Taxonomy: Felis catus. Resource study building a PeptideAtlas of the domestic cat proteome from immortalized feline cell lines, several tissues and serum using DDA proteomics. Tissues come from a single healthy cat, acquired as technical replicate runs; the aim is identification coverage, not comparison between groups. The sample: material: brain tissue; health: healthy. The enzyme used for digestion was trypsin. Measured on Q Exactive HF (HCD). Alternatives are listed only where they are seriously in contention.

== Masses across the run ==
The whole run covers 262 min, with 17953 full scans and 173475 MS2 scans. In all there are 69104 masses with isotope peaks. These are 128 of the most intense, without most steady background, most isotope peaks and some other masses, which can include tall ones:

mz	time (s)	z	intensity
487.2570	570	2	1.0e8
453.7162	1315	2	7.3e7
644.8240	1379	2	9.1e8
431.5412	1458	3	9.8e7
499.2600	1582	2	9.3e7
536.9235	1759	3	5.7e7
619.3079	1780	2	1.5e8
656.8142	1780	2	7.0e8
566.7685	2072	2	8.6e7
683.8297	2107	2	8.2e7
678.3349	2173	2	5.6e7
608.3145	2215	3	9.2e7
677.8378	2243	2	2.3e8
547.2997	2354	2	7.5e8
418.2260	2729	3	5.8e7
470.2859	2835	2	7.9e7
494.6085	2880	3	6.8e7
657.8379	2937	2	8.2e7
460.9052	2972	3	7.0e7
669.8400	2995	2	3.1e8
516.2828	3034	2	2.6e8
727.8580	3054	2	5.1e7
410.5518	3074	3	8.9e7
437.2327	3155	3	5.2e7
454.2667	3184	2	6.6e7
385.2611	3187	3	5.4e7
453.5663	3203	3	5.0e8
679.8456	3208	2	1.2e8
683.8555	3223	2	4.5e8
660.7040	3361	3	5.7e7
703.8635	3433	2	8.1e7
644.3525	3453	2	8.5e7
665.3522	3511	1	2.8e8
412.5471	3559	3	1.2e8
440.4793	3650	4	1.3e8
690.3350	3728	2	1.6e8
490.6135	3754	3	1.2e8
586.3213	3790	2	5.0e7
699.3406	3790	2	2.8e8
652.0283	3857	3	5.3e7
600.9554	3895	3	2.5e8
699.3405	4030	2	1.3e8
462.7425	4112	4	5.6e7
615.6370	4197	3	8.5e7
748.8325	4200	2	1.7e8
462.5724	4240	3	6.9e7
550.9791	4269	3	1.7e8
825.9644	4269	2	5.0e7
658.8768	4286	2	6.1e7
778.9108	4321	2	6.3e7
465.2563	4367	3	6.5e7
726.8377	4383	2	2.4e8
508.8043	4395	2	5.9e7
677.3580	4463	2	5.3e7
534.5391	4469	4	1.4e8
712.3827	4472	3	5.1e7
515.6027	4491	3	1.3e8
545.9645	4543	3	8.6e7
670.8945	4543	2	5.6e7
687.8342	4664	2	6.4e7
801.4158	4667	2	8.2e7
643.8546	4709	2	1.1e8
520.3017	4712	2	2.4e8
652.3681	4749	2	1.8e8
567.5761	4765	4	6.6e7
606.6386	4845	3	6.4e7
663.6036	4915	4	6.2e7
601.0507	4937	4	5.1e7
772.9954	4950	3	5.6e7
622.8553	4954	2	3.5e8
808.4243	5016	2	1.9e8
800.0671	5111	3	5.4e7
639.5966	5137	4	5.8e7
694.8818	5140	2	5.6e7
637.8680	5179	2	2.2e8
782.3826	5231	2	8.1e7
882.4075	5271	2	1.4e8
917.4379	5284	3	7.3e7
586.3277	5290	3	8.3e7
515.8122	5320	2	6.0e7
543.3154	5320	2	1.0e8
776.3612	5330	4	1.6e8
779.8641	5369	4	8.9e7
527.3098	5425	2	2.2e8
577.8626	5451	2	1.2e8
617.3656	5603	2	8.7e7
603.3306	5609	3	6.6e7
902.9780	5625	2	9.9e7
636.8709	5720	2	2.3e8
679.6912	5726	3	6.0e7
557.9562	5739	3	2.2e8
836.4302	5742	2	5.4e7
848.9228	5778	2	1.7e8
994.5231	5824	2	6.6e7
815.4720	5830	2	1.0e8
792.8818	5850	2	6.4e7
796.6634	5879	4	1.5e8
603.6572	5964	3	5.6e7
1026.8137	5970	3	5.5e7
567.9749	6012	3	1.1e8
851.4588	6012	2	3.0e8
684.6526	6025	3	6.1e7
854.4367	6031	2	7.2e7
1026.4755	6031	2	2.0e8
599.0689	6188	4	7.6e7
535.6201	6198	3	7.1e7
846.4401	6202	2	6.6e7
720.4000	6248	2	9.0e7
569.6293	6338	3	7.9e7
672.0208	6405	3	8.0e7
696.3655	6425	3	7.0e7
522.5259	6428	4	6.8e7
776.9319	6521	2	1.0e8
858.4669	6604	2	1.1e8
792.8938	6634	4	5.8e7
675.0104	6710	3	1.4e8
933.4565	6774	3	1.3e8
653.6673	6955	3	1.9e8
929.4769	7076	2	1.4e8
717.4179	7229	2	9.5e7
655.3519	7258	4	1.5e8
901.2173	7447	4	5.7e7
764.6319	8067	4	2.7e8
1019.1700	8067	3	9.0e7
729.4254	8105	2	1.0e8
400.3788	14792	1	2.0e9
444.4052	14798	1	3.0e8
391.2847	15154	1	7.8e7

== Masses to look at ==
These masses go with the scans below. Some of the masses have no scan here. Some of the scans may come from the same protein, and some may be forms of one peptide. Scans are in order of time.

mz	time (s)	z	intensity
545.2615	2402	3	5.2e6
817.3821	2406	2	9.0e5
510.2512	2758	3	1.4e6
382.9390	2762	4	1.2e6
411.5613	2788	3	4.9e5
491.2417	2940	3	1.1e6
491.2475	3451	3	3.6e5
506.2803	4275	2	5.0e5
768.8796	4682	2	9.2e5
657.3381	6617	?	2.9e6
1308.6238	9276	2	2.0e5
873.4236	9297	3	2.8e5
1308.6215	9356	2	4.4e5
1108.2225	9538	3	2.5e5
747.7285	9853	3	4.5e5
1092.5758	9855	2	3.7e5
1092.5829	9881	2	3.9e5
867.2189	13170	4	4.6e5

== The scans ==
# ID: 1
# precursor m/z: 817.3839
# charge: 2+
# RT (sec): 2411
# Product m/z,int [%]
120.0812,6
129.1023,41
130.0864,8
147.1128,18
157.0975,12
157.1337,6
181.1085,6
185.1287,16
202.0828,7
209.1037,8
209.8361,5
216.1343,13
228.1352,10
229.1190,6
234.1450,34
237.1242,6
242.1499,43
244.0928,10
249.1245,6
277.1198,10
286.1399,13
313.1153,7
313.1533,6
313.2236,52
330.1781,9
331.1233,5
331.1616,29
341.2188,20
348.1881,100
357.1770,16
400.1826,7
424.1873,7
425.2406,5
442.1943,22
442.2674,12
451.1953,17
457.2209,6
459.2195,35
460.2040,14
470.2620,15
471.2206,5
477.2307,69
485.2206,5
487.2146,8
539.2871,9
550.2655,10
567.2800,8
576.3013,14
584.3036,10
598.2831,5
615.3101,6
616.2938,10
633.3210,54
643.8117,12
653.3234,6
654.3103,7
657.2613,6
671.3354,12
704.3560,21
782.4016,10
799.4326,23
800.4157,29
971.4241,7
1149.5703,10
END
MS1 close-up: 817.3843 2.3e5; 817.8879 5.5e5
Matches:
* FEAHGDVNTIVCNSK, very high, 99%
Annotated peaks:
imm. F 120.0812
y1-H2O 129.1023
y1-NH3 130.0864
y1 147.1128
y2-H2O 216.1343
y2 234.1450
a2 249.1245
b2 277.1198
y3-H2O 330.1781
y3-NH3 331.1616
y3 348.1881
y4 451.1953
a4 457.2209
b4 485.2206
y5 550.2655
y12²⁺ 643.8117
b6 657.2613
b9 971.4241

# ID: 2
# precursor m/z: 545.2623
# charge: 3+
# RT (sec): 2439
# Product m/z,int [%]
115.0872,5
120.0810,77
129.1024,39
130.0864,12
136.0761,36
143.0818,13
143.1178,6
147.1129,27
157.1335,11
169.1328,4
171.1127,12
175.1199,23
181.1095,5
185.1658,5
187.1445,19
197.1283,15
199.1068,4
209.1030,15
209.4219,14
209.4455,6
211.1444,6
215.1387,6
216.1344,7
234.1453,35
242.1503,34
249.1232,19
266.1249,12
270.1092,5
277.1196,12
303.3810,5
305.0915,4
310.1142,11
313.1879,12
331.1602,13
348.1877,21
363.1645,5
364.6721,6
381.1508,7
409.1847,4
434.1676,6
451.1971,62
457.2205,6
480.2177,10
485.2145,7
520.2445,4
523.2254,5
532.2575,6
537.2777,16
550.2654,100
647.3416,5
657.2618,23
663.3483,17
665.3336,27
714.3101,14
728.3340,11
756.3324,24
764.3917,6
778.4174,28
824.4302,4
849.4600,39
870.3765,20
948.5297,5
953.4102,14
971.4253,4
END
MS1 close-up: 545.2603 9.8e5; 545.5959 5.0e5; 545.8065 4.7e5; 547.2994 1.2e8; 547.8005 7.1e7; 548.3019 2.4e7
Same neutral mass as scan 1, in a different charge state and at about the same time. The peaks in common include that scan's b4, b6, b9, y1, y2, y3, y4 and y5.
Matches:
* FEAHGDVNTIVCNSK, very high, 99%
Annotated peaks:
imm. F 120.0810
y1-H2O 129.1024
y1-NH3 130.0864
y1 147.1129
AH-CO internal 181.1095
TI-CO internal 187.1445
TI-H2O internal 197.1283
AH internal 209.1030
TI internal 215.1387
y2-H2O 216.1344
y2 234.1453
a2 249.1232
AHG internal 266.1249
b2 277.1196
CNS internal 305.0915
HGD internal 310.1142
y3-NH3 331.1602
y3 348.1877
AHGD internal 381.1508
HGDV internal 409.1847
y4-NH3 434.1676
y4 451.1971
a4 457.2205
b4 485.2145
y5-H2O 532.2575
y5 550.2654
b6 657.2618
y6 663.3483
a7 728.3340
b7 756.3324
y7 764.3917
b8 870.3765
b9-H2O 953.4102
b9 971.4253

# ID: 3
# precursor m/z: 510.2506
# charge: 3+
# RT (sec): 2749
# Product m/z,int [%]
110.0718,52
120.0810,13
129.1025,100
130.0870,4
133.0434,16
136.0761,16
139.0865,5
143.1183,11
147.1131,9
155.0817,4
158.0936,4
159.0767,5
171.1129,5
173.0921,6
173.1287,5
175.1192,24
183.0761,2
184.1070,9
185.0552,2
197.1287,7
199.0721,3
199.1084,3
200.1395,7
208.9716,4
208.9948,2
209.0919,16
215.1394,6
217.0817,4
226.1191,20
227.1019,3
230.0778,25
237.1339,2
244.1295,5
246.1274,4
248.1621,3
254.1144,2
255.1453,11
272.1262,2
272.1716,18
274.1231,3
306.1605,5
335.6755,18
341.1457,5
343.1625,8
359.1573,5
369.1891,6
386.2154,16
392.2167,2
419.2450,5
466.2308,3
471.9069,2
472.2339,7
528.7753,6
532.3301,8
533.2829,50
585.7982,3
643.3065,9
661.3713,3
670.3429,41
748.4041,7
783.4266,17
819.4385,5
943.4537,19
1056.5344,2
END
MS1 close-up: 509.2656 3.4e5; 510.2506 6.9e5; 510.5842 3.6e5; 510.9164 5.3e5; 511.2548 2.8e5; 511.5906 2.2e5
Matches:
* DKDNLC(cam)LHFNPR, very high, 98%
Annotated peaks:
imm. H 110.0718
imm. F 120.0810
imm. C(cam) 133.0434
y1-NH3 158.0936
y1 175.1192
b2-H2O 226.1191
b2-NH3 227.1019
DN internal 230.0778
b2 244.1295
LC(cam)-CO internal 246.1274
y2-NH3 255.1453
y2 272.1716
LC(cam) internal 274.1231
y5²⁺ 335.6755
b3-H2O 341.1457
DNL internal 343.1625
b3 359.1573
y3-NH3 369.1891
y3 386.2154
y6²⁺ 392.2167
y11³⁺ 471.9069
y7²⁺ 472.2339
y8²⁺ 528.7753
y4 533.2829
y9²⁺ 585.7982
y10²⁺ 643.3065
y5 670.3429
y6 783.4266
y7 943.4537
y8 1056.5344

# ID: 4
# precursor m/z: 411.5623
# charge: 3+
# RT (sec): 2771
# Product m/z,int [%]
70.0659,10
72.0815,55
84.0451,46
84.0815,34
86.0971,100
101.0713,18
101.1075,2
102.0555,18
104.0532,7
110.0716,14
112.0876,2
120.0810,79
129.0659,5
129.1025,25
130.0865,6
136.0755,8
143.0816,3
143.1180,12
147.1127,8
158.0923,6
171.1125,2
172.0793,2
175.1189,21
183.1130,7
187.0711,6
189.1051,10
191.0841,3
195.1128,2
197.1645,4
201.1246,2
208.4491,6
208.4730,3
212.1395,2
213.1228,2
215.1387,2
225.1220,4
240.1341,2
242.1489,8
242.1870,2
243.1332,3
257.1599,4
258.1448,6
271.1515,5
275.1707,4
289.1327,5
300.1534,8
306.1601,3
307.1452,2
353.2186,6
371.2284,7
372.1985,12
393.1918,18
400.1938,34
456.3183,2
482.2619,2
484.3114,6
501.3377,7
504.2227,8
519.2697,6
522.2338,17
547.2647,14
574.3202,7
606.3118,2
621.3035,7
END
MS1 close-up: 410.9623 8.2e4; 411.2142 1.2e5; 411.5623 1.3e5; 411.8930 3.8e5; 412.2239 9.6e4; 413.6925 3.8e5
Matches:
* KLELQVESMR, very high, 99%
Annotated peaks:
imm. V 72.0815
imm. E-H2O 84.0451
imm. K-NH3 84.0815
imm. L/I 86.0971
imm. Q 101.0713
a1 101.1075
imm. E 102.0555
imm. M 104.0532
imm. R-NH3 112.0876
y1-NH3 158.0923
y1 175.1189
b2 242.1870
y2-NH3 289.1327
y2 306.1601
b3-H2O 353.2186
b3 371.2284
y3 393.1918
a4 456.3183
b4 484.3114
y4-H2O 504.2227
y4 522.2338
y5 621.3035

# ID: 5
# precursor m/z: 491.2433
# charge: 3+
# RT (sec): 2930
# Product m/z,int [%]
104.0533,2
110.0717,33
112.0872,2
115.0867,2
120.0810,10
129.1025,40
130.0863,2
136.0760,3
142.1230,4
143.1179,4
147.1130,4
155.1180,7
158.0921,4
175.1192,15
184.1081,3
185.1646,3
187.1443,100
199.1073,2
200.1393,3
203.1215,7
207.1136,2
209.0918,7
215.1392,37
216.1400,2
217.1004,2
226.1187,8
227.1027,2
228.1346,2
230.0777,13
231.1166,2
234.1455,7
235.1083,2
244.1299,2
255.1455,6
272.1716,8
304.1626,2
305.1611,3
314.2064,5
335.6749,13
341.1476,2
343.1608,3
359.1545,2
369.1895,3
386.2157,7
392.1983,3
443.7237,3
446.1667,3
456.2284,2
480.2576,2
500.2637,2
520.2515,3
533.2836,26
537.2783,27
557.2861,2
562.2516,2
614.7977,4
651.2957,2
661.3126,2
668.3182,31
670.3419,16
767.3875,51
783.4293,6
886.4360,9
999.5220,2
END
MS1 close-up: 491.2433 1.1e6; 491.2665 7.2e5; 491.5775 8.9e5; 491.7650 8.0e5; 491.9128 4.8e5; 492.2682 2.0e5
Compared with scan 3, the neutral mass is about 57.02 Da lighter. The peaks in common include that scan's b3, y1, y2, y3, y4, y5, y5²⁺ and y6. Shifted by that mass, divided by the ion's charge: scan 3's y7 to 886.4360, y7²⁺ to 443.7237, y8 to 999.5220, y8²⁺ to 500.2637, y9²⁺ to 557.2861.
Matches:
* DKDNLCLHFNPR, very high, 98%
Annotated peaks:
imm. H 110.0717
imm. R-NH3 112.0872
imm. F 120.0810
y1-NH3 158.0921
y1 175.1192
b2-H2O 226.1187
b2-NH3 227.1027
b2 244.1299
y2-NH3 255.1455
y2 272.1716
y5²⁺ 335.6749
b3-H2O 341.1476
DNL internal 343.1608
b3 359.1545
y3-NH3 369.1895
y3 386.2157
y7²⁺ 443.7237
y8²⁺ 500.2637
y4 533.2836
y9²⁺ 557.2861
y10²⁺ 614.7977
y5 670.3419
y6 783.4293
y7 886.4360
y8 999.5220

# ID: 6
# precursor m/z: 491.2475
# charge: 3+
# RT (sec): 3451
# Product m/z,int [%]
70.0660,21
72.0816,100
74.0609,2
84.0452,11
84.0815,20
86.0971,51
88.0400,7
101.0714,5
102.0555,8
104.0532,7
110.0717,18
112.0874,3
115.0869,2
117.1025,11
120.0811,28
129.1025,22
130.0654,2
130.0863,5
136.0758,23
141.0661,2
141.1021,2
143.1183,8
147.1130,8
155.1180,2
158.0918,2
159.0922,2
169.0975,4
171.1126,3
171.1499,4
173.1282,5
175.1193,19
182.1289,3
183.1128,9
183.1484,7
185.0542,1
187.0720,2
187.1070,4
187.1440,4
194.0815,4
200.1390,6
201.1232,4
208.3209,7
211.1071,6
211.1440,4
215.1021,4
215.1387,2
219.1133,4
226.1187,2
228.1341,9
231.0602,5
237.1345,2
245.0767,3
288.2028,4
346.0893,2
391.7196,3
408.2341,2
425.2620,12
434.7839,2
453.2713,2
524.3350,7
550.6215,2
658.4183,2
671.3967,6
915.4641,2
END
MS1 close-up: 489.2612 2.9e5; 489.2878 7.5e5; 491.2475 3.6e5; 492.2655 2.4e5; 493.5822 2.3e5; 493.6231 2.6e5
Matches:
* VQVDDDEFVHIR, very high, 99%
Annotated peaks:
imm. V 72.0816
imm. E-H2O 84.0452
imm. L/I 86.0971
imm. D 88.0400
imm. Q 101.0714
imm. E 102.0555
imm. H 110.0717
imm. R-NH3 112.0874
imm. F 120.0811
y1-NH3 158.0918
y1 175.1193
VD-CO internal 187.1070
a2 200.1390
b2-NH3 211.1071
VD internal 215.1021
b2 228.1341
DD internal 231.0602
VH internal 237.1345
DE internal 245.0767
y2 288.2028
DDD internal 346.0893
y6-H2O²⁺ 391.7196
y3-NH3 408.2341
y3 425.2620
y4 524.3350
y5 671.3967
y7 915.4641

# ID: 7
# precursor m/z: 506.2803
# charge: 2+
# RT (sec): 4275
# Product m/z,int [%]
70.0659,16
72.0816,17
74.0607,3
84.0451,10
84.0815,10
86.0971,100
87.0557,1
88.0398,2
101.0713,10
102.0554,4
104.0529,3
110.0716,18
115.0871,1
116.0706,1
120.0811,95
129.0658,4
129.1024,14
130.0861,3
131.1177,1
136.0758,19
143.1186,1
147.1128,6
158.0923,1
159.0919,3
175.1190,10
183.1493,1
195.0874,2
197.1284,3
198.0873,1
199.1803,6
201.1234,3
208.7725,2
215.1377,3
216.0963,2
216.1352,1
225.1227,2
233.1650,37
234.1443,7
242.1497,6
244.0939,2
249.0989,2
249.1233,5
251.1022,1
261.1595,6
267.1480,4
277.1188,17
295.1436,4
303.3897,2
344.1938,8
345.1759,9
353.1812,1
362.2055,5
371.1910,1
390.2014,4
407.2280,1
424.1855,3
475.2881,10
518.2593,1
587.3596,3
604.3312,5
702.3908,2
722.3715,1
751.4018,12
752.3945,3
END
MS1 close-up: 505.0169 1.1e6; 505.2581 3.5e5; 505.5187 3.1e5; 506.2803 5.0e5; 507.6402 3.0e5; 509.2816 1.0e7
Matches:
* LFFEIQSK, very high, 99%
Annotated peaks:
imm. E-H2O 84.0451
imm. K-NH3 84.0815
imm. L/I 86.0971
imm. Q 101.0713
imm. E 102.0554
imm. F 120.0811
y1-H2O 129.1024
y1-NH3 130.0861
y1 147.1128
QS-H2O internal 198.0873
QS internal 216.0963
y2-H2O 216.1352
a2 233.1650
y2 234.1443
IQ internal 242.1497
FE-CO internal 249.1233
b2 261.1595
FF-CO internal 267.1480
FE internal 277.1188
FF internal 295.1436
y3-H2O 344.1938
y3-NH3 345.1759
EIQ-H2O internal 353.1812
y3 362.2055
EIQ internal 371.1910
FEI internal 390.2014
FFE internal 424.1855
y4 475.2881
FEIQ internal 518.2593
y5 604.3312
y6 751.4018

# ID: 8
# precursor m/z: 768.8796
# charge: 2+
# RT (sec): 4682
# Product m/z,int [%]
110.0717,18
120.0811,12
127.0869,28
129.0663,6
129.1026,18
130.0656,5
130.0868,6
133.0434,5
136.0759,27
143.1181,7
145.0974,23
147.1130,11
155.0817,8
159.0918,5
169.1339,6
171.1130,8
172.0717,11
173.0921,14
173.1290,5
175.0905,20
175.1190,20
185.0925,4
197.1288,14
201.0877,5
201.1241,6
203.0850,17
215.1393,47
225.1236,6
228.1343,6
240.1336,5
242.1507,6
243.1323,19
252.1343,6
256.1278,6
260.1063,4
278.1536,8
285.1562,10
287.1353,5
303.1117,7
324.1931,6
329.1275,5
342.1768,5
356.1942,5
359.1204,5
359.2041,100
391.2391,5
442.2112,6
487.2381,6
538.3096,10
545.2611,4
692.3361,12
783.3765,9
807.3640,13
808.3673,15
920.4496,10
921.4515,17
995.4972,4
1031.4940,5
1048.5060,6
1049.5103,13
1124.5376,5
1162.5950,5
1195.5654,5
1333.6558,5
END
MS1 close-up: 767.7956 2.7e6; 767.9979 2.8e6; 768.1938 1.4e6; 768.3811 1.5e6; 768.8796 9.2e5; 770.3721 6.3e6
Matches:
* EIVAEDDQVFLMK, very high, 99%
Annotated peaks:
imm. F 120.0811
y1-H2O 129.1026
y1-NH3 130.0868
y1 147.1130
a2 215.1393
b2-H2O 225.1236
b2 243.1323
y2 278.1536
b3-H2O 324.1931
y3 391.2391
y4 538.3096
y8 995.4972
y9 1124.5376
y10 1195.5654
Likely also present: AMGNLQIDFADPSR (2+, m/z 767.87): y1 175.1190, b2 203.0850, b3 260.1063, y3 359.2041, b5 487.2381, y6 692.3361, y7 807.3640, y8 920.4496, y9 1048.5060

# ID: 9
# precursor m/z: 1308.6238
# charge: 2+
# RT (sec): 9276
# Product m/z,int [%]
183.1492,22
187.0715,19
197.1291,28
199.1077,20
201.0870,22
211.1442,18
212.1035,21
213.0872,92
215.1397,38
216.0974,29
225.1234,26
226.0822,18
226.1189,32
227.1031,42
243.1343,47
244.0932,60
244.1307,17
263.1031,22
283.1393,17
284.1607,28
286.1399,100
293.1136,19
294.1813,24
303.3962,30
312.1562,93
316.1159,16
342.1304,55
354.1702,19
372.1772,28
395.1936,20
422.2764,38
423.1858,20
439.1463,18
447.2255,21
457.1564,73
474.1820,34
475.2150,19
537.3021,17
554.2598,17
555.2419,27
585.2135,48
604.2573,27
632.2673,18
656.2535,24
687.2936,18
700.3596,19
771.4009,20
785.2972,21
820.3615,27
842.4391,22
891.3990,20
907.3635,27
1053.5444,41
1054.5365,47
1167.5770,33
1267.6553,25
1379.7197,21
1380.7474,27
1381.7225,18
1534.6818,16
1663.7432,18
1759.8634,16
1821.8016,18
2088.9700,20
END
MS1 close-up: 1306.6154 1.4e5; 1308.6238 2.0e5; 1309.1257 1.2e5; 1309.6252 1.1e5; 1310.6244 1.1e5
Matches:
* GVEIEGPLSAETNWEIAHMISGFE, high, 90%
Annotated peaks:
b3 286.1399
y7 820.3615
y8 891.3990
y13 1534.6818
y14 1663.7432
y16 1821.8016
y19 2088.9700

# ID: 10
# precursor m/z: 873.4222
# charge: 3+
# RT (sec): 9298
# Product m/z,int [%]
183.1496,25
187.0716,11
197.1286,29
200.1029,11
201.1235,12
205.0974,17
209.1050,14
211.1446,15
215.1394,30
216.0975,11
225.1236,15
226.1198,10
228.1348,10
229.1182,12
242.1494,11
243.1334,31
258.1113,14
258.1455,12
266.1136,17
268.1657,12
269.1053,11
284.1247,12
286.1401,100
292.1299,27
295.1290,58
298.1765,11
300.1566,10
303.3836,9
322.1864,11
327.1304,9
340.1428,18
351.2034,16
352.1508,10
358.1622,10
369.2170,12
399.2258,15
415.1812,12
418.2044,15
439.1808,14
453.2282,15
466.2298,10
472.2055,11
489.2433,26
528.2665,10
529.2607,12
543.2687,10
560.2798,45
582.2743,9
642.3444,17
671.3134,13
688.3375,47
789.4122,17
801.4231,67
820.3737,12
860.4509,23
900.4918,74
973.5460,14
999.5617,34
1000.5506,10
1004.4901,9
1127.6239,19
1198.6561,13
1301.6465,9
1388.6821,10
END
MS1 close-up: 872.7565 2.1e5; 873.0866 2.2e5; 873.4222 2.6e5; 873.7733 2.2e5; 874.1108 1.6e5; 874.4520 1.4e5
Matches:
* GVEIEGPLSAETNWEIAHMISGFE via the M+2 peak, moderate, 80%
* GVEIEGPLSAETN(deam)WEIAHMISGFE via the M+1 peak, very low, 10%
Deamidation and a 13C precursor both add about 1 Da.
Annotated peaks under the best match:
a3 258.1455
b3 286.1401
y2 295.1290
y3 352.1508
b4 399.2258
y4 439.1808
b5 528.2665
y7 820.3737
y9 1004.4901

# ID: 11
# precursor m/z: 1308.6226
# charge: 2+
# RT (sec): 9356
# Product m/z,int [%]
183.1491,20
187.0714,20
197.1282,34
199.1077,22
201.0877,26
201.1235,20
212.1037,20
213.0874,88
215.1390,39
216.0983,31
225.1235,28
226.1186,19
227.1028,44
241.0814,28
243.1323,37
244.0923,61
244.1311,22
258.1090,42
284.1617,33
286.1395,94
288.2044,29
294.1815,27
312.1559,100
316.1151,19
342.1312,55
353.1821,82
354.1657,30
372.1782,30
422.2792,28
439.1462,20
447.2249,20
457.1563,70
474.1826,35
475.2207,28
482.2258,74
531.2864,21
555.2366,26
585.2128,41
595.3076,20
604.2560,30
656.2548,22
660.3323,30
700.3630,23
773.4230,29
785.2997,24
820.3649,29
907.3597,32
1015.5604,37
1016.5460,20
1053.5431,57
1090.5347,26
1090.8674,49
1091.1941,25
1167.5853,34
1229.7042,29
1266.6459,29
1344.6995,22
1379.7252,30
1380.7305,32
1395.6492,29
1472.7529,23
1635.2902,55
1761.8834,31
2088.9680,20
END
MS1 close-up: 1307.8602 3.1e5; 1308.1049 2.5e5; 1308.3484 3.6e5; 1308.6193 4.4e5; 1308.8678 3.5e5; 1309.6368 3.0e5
The same precursor as scan 9. Recurring here: scan 9's b3, y7 and y19.
Matches:
* GVEIEGPLSAETNWEIAHMISGFE, low, 60%
Annotated peaks:
b3 286.1395
y7 820.3649
y19 2088.9680

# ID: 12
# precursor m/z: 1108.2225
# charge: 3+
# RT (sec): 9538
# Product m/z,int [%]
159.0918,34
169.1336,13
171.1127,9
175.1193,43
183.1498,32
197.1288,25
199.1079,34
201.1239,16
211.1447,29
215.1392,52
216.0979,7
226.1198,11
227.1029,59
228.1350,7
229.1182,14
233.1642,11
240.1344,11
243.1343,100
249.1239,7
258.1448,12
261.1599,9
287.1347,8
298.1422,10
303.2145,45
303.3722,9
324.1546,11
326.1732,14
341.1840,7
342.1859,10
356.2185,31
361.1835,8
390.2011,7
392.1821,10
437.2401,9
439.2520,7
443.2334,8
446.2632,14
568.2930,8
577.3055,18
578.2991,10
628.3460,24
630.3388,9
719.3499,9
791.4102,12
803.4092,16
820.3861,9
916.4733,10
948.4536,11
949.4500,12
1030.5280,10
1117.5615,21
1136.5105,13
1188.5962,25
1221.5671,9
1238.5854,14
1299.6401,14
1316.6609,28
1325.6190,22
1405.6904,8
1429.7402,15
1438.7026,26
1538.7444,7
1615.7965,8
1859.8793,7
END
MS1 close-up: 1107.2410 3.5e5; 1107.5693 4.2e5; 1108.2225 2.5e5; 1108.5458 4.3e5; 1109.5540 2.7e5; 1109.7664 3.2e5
Matches:
* ELPEPLMTFELYDEWIQASNIQEQDKR, high, 90%
Annotated peaks:
imm. W 159.0918
y1 175.1193
a2 215.1392
b2 243.1343
QAS internal 287.1347
y2 303.2145
PEP internal 324.1546
PLM internal 342.1859
FEL internal 390.2011
LYD internal 392.1821
LPEP internal 437.2401
PLMT internal 443.2334
y6 803.4092
y8 1030.5280
y9 1117.5615
y10 1188.5962
y11-NH3 1299.6401
y11 1316.6609
y12 1429.7402
y15 1859.8793

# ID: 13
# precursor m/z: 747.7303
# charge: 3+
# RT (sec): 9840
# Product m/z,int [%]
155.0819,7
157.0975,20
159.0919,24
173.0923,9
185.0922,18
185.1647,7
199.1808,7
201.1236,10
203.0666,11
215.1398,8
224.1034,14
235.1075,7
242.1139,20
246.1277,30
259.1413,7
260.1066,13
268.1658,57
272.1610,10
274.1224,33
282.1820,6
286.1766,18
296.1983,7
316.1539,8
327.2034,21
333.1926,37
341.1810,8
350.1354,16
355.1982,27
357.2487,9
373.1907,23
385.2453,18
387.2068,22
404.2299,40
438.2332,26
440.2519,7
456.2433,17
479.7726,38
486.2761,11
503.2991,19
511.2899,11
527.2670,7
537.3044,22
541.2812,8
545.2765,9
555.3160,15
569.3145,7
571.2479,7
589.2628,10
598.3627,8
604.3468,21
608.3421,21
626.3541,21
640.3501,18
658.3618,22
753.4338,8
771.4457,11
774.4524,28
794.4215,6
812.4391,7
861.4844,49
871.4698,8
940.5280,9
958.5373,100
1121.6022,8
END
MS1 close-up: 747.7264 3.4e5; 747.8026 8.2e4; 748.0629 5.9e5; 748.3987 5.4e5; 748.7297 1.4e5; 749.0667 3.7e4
Matches:
* ATLVC(cam)LISDFYPSGLTVAWK, very high, 99%
Annotated peaks:
b2-H2O 155.0819
PS-CO internal 157.0975
imm. W 159.0919
b2 173.0923
PS internal 185.0922
IS internal 201.1236
SD internal 203.0666
TL internal 215.1398
PSG-H2O internal 224.1034
PSG internal 242.1139
C(cam)L-CO internal 246.1277
VC(cam) internal 260.1066
b3-H2O 268.1658
GLT internal 272.1610
C(cam)L internal 274.1224
b3 286.1766
y2 333.1926
SDF internal 350.1354
PSGL internal 355.1982
a4 357.2487
LVC(cam) internal 373.1907
b4 385.2453
y3-NH3 387.2068
y3 404.2299
PSGLT internal 456.2433
y9²⁺ 479.7726
y4-NH3 486.2761
y4 503.2991
b5-H2O 527.2670
b5 545.2765
PSGLTV internal 555.3160
y5 604.3468
b6-H2O 640.3501
b6 658.3618
b7-H2O 753.4338
b7 771.4457
y7 774.4524
y8 861.4844
y9-H2O 940.5280
y9 958.5373
y10 1121.6022

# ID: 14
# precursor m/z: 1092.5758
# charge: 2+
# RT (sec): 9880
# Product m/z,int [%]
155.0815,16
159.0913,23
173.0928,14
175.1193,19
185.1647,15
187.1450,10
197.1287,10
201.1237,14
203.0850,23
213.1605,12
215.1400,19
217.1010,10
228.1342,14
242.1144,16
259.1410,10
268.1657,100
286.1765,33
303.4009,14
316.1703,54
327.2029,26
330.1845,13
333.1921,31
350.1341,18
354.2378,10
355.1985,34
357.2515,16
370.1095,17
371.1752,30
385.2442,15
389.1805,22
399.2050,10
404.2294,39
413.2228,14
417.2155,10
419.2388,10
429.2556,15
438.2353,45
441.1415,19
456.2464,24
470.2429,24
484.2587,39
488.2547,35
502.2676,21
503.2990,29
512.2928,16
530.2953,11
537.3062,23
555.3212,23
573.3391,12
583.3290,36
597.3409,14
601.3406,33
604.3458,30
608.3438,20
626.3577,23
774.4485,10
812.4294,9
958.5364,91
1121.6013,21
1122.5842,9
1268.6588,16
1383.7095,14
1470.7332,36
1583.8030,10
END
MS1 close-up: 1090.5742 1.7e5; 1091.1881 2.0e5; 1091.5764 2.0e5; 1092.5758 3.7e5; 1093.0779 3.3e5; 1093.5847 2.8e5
Relative to scan 13, this peptide measures about 57.03 Da lighter. The peaks in common include scan 13's b4, y2, y3, y4, y5, y7, y9 and y10. Moved by the same mass: scan 13's b5 to 488.2547, b6 to 601.3406.
Matches:
* ATLVCLISDFYPSGLTVAWK, very high, 99%
Annotated peaks:
b2-H2O 155.0815
imm. W 159.0913
b2 173.0928
LV-CO internal 185.1647
TL-CO internal 187.1450
TL-H2O internal 197.1287
IS internal 201.1237
VC internal 203.0850
LV internal 213.1605
TL internal 215.1400
CL internal 217.1010
PSG internal 242.1144
b3-H2O 268.1657
b3 286.1765
y2-NH3 316.1703
CLI internal 330.1845
y2 333.1921
SDF internal 350.1341
PSGL internal 355.1985
a4 357.2515
b4 385.2442
y3 404.2294
TLVC internal 417.2155
LVCL internal 429.2556
PSGLT internal 456.2464
b5-H2O 470.2429
b5 488.2547
y4 503.2990
b6-H2O 583.3290
b6 601.3406
y5 604.3458
y7 774.4485
y9 958.5364
y10 1121.6013
y11 1268.6588
y12 1383.7095
y13 1470.7332
y14 1583.8030

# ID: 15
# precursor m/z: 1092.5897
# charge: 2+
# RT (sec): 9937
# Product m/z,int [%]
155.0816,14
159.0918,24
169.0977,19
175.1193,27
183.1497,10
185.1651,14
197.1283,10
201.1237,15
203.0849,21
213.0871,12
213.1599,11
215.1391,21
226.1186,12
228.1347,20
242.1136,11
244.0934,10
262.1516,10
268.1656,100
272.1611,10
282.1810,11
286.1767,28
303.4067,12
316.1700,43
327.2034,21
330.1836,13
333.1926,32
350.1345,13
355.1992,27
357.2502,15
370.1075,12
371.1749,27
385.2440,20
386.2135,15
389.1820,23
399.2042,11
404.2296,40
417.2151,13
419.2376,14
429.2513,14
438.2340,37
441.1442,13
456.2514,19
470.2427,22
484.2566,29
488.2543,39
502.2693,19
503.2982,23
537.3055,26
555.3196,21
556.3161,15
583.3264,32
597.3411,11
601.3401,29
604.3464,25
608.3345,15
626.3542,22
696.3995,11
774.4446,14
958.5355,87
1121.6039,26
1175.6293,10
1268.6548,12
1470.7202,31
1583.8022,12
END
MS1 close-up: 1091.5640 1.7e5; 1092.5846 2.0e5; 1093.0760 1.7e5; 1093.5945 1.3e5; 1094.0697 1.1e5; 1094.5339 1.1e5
The same precursor as scan 14. Shared peaks include that scan's y4, y5, y7, y9, y10, y11, y13 and y14.
Matches:
* ATLVCLISDFYPSGLTVAWK, very high, 99%
Annotated peaks:
b2-H2O 155.0816
imm. W 159.0918
LV-CO internal 185.1651
TL-H2O internal 197.1283
IS internal 201.1237
VC internal 203.0849
LV internal 213.1599
TL internal 215.1391
PSG internal 242.1136
b3-H2O 268.1656
GLT internal 272.1611
b3 286.1767
y2-NH3 316.1700
CLI internal 330.1836
y2 333.1926
SDF internal 350.1345
PSGL internal 355.1992
a4 357.2502
b4 385.2440
y3 404.2296
TLVC internal 417.2151
LVCL internal 429.2513
b5-H2O 470.2427
b5 488.2543
y4 503.2982
b6-H2O 583.3264
b6 601.3401
y5 604.3464
y7 774.4446
y9 958.5355
y10 1121.6039
y11 1268.6548
y13 1470.7202
y14 1583.8022

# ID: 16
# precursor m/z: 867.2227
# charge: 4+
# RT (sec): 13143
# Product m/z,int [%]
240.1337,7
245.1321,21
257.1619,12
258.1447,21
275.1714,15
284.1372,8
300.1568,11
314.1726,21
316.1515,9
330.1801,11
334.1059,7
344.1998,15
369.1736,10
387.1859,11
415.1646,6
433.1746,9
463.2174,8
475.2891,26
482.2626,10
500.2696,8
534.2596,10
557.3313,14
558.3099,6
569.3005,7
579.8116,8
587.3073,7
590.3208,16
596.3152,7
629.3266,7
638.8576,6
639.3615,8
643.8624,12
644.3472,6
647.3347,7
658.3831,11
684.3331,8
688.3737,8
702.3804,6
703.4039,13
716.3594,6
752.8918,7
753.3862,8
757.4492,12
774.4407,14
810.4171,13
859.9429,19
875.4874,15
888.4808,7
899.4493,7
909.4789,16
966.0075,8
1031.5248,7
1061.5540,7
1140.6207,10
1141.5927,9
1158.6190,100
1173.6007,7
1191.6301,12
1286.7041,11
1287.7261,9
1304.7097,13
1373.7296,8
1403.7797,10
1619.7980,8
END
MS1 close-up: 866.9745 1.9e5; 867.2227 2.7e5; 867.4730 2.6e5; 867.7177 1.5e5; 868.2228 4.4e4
Matches:
* FSLDAISLKDTLVMLVVDMSKPWTALDSLQK via the M+1 peak, very high, 99%
Annotated peaks:
ML internal 245.1321
y2-H2O 257.1619
y2-NH3 258.1447
y2 275.1714
PW internal 284.1372
LDA internal 300.1568
VVD internal 314.1726
SLD internal 316.1515
b3-H2O 330.1801
DMS internal 334.1059
LVM internal 344.1998
SLDA internal 387.1859
VDMS internal 433.1746
b4 463.2174
y4 475.2891
b5 534.2596
y10²⁺ 579.8116
b11-H2O²⁺ 587.3073
y5 590.3208
b11²⁺ 596.3152
b6-H2O 629.3266
y11²⁺ 643.8624
y17³⁺ 644.3472
b6 647.3347
PWTALD internal 684.3331
b13²⁺ 702.3804
y6 703.4039
b7-H2O 716.3594
y13²⁺ 752.8918
y7 774.4407
y14²⁺ 810.4171
y15²⁺ 859.9429
y8 875.4874
y16²⁺ 909.4789
y17²⁺ 966.0075
y18²⁺ 1031.5248
y9 1061.5540
y10-H2O 1140.6207
y10-NH3 1141.5927
y10 1158.6190
b11-H2O 1173.6007
b11 1191.6301
y11 1286.7041
b12 1304.7097
y12 1373.7296
b13 1403.7797
y14 1619.7980

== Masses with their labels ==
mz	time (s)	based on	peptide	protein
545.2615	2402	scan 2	FEAHGDVNTIVCNSK	LGALS1
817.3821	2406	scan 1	FEAHGDVNTIVCNSK	LGALS1
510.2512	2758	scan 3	DKDNLC(cam)LHFNPR	LGALS1
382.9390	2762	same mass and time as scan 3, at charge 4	DKDNLC(cam)LHFNPR	LGALS1
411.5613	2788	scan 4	KLELQVESMR	OPTN
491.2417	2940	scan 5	DKDNLCLHFNPR	LGALS1
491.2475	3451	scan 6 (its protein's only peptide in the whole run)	VQVDDDEFVHIR	CSTB (rests on one peptide)
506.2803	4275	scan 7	LFFEIQSK	OPTN
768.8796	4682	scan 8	EIVAEDDQVFLMK	DYNC1LI1
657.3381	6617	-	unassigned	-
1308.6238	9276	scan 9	GVEIEGPLSAETNWEIAHMISGFE	PSMB4
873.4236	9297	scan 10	GVEIEGPLSAETNWEIAHMISGFE via the M+2 peak (uncertain)	PSMB4
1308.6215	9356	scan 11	GVEIEGPLSAETNWEIAHMISGFE (uncertain)	PSMB4, if the peptide is right
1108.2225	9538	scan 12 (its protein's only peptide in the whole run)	ELPEPLMTFELYDEWIQASNIQEQDKR	ARHGAP44 (rests on one peptide)
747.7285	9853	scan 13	ATLVC(cam)LISDFYPSGLTVAWK	Ig lambda variable (A0A291NH87)
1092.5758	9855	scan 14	ATLVCLISDFYPSGLTVAWK	Ig lambda variable (A0A291NH87)
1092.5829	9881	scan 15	ATLVCLISDFYPSGLTVAWK	Ig lambda variable (A0A291NH87)
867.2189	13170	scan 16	FSLDAISLKDTLVMLVVDMSKPWTALDSLQK via the M+1 peak	DYNC1LI1

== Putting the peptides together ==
- Scans 1, 2, 3 and 5: 2 peptides of Galectin (LGALS1, A0ABI8A295). These scans cover residues 103-129 of its 200 residues.
- Scans 4 and 7: 2 peptides of Optineurin (OPTN, A0ABI7XJT6). These scans cover residues 84-91 and 354-363 of its 587 residues.
- Scans 8 and 16: 2 peptides of Dynein light intermediate chain (DYNC1LI1, A0ABI7WZB2). These scans cover residues 134-164 and 366-378 of its 524 residues.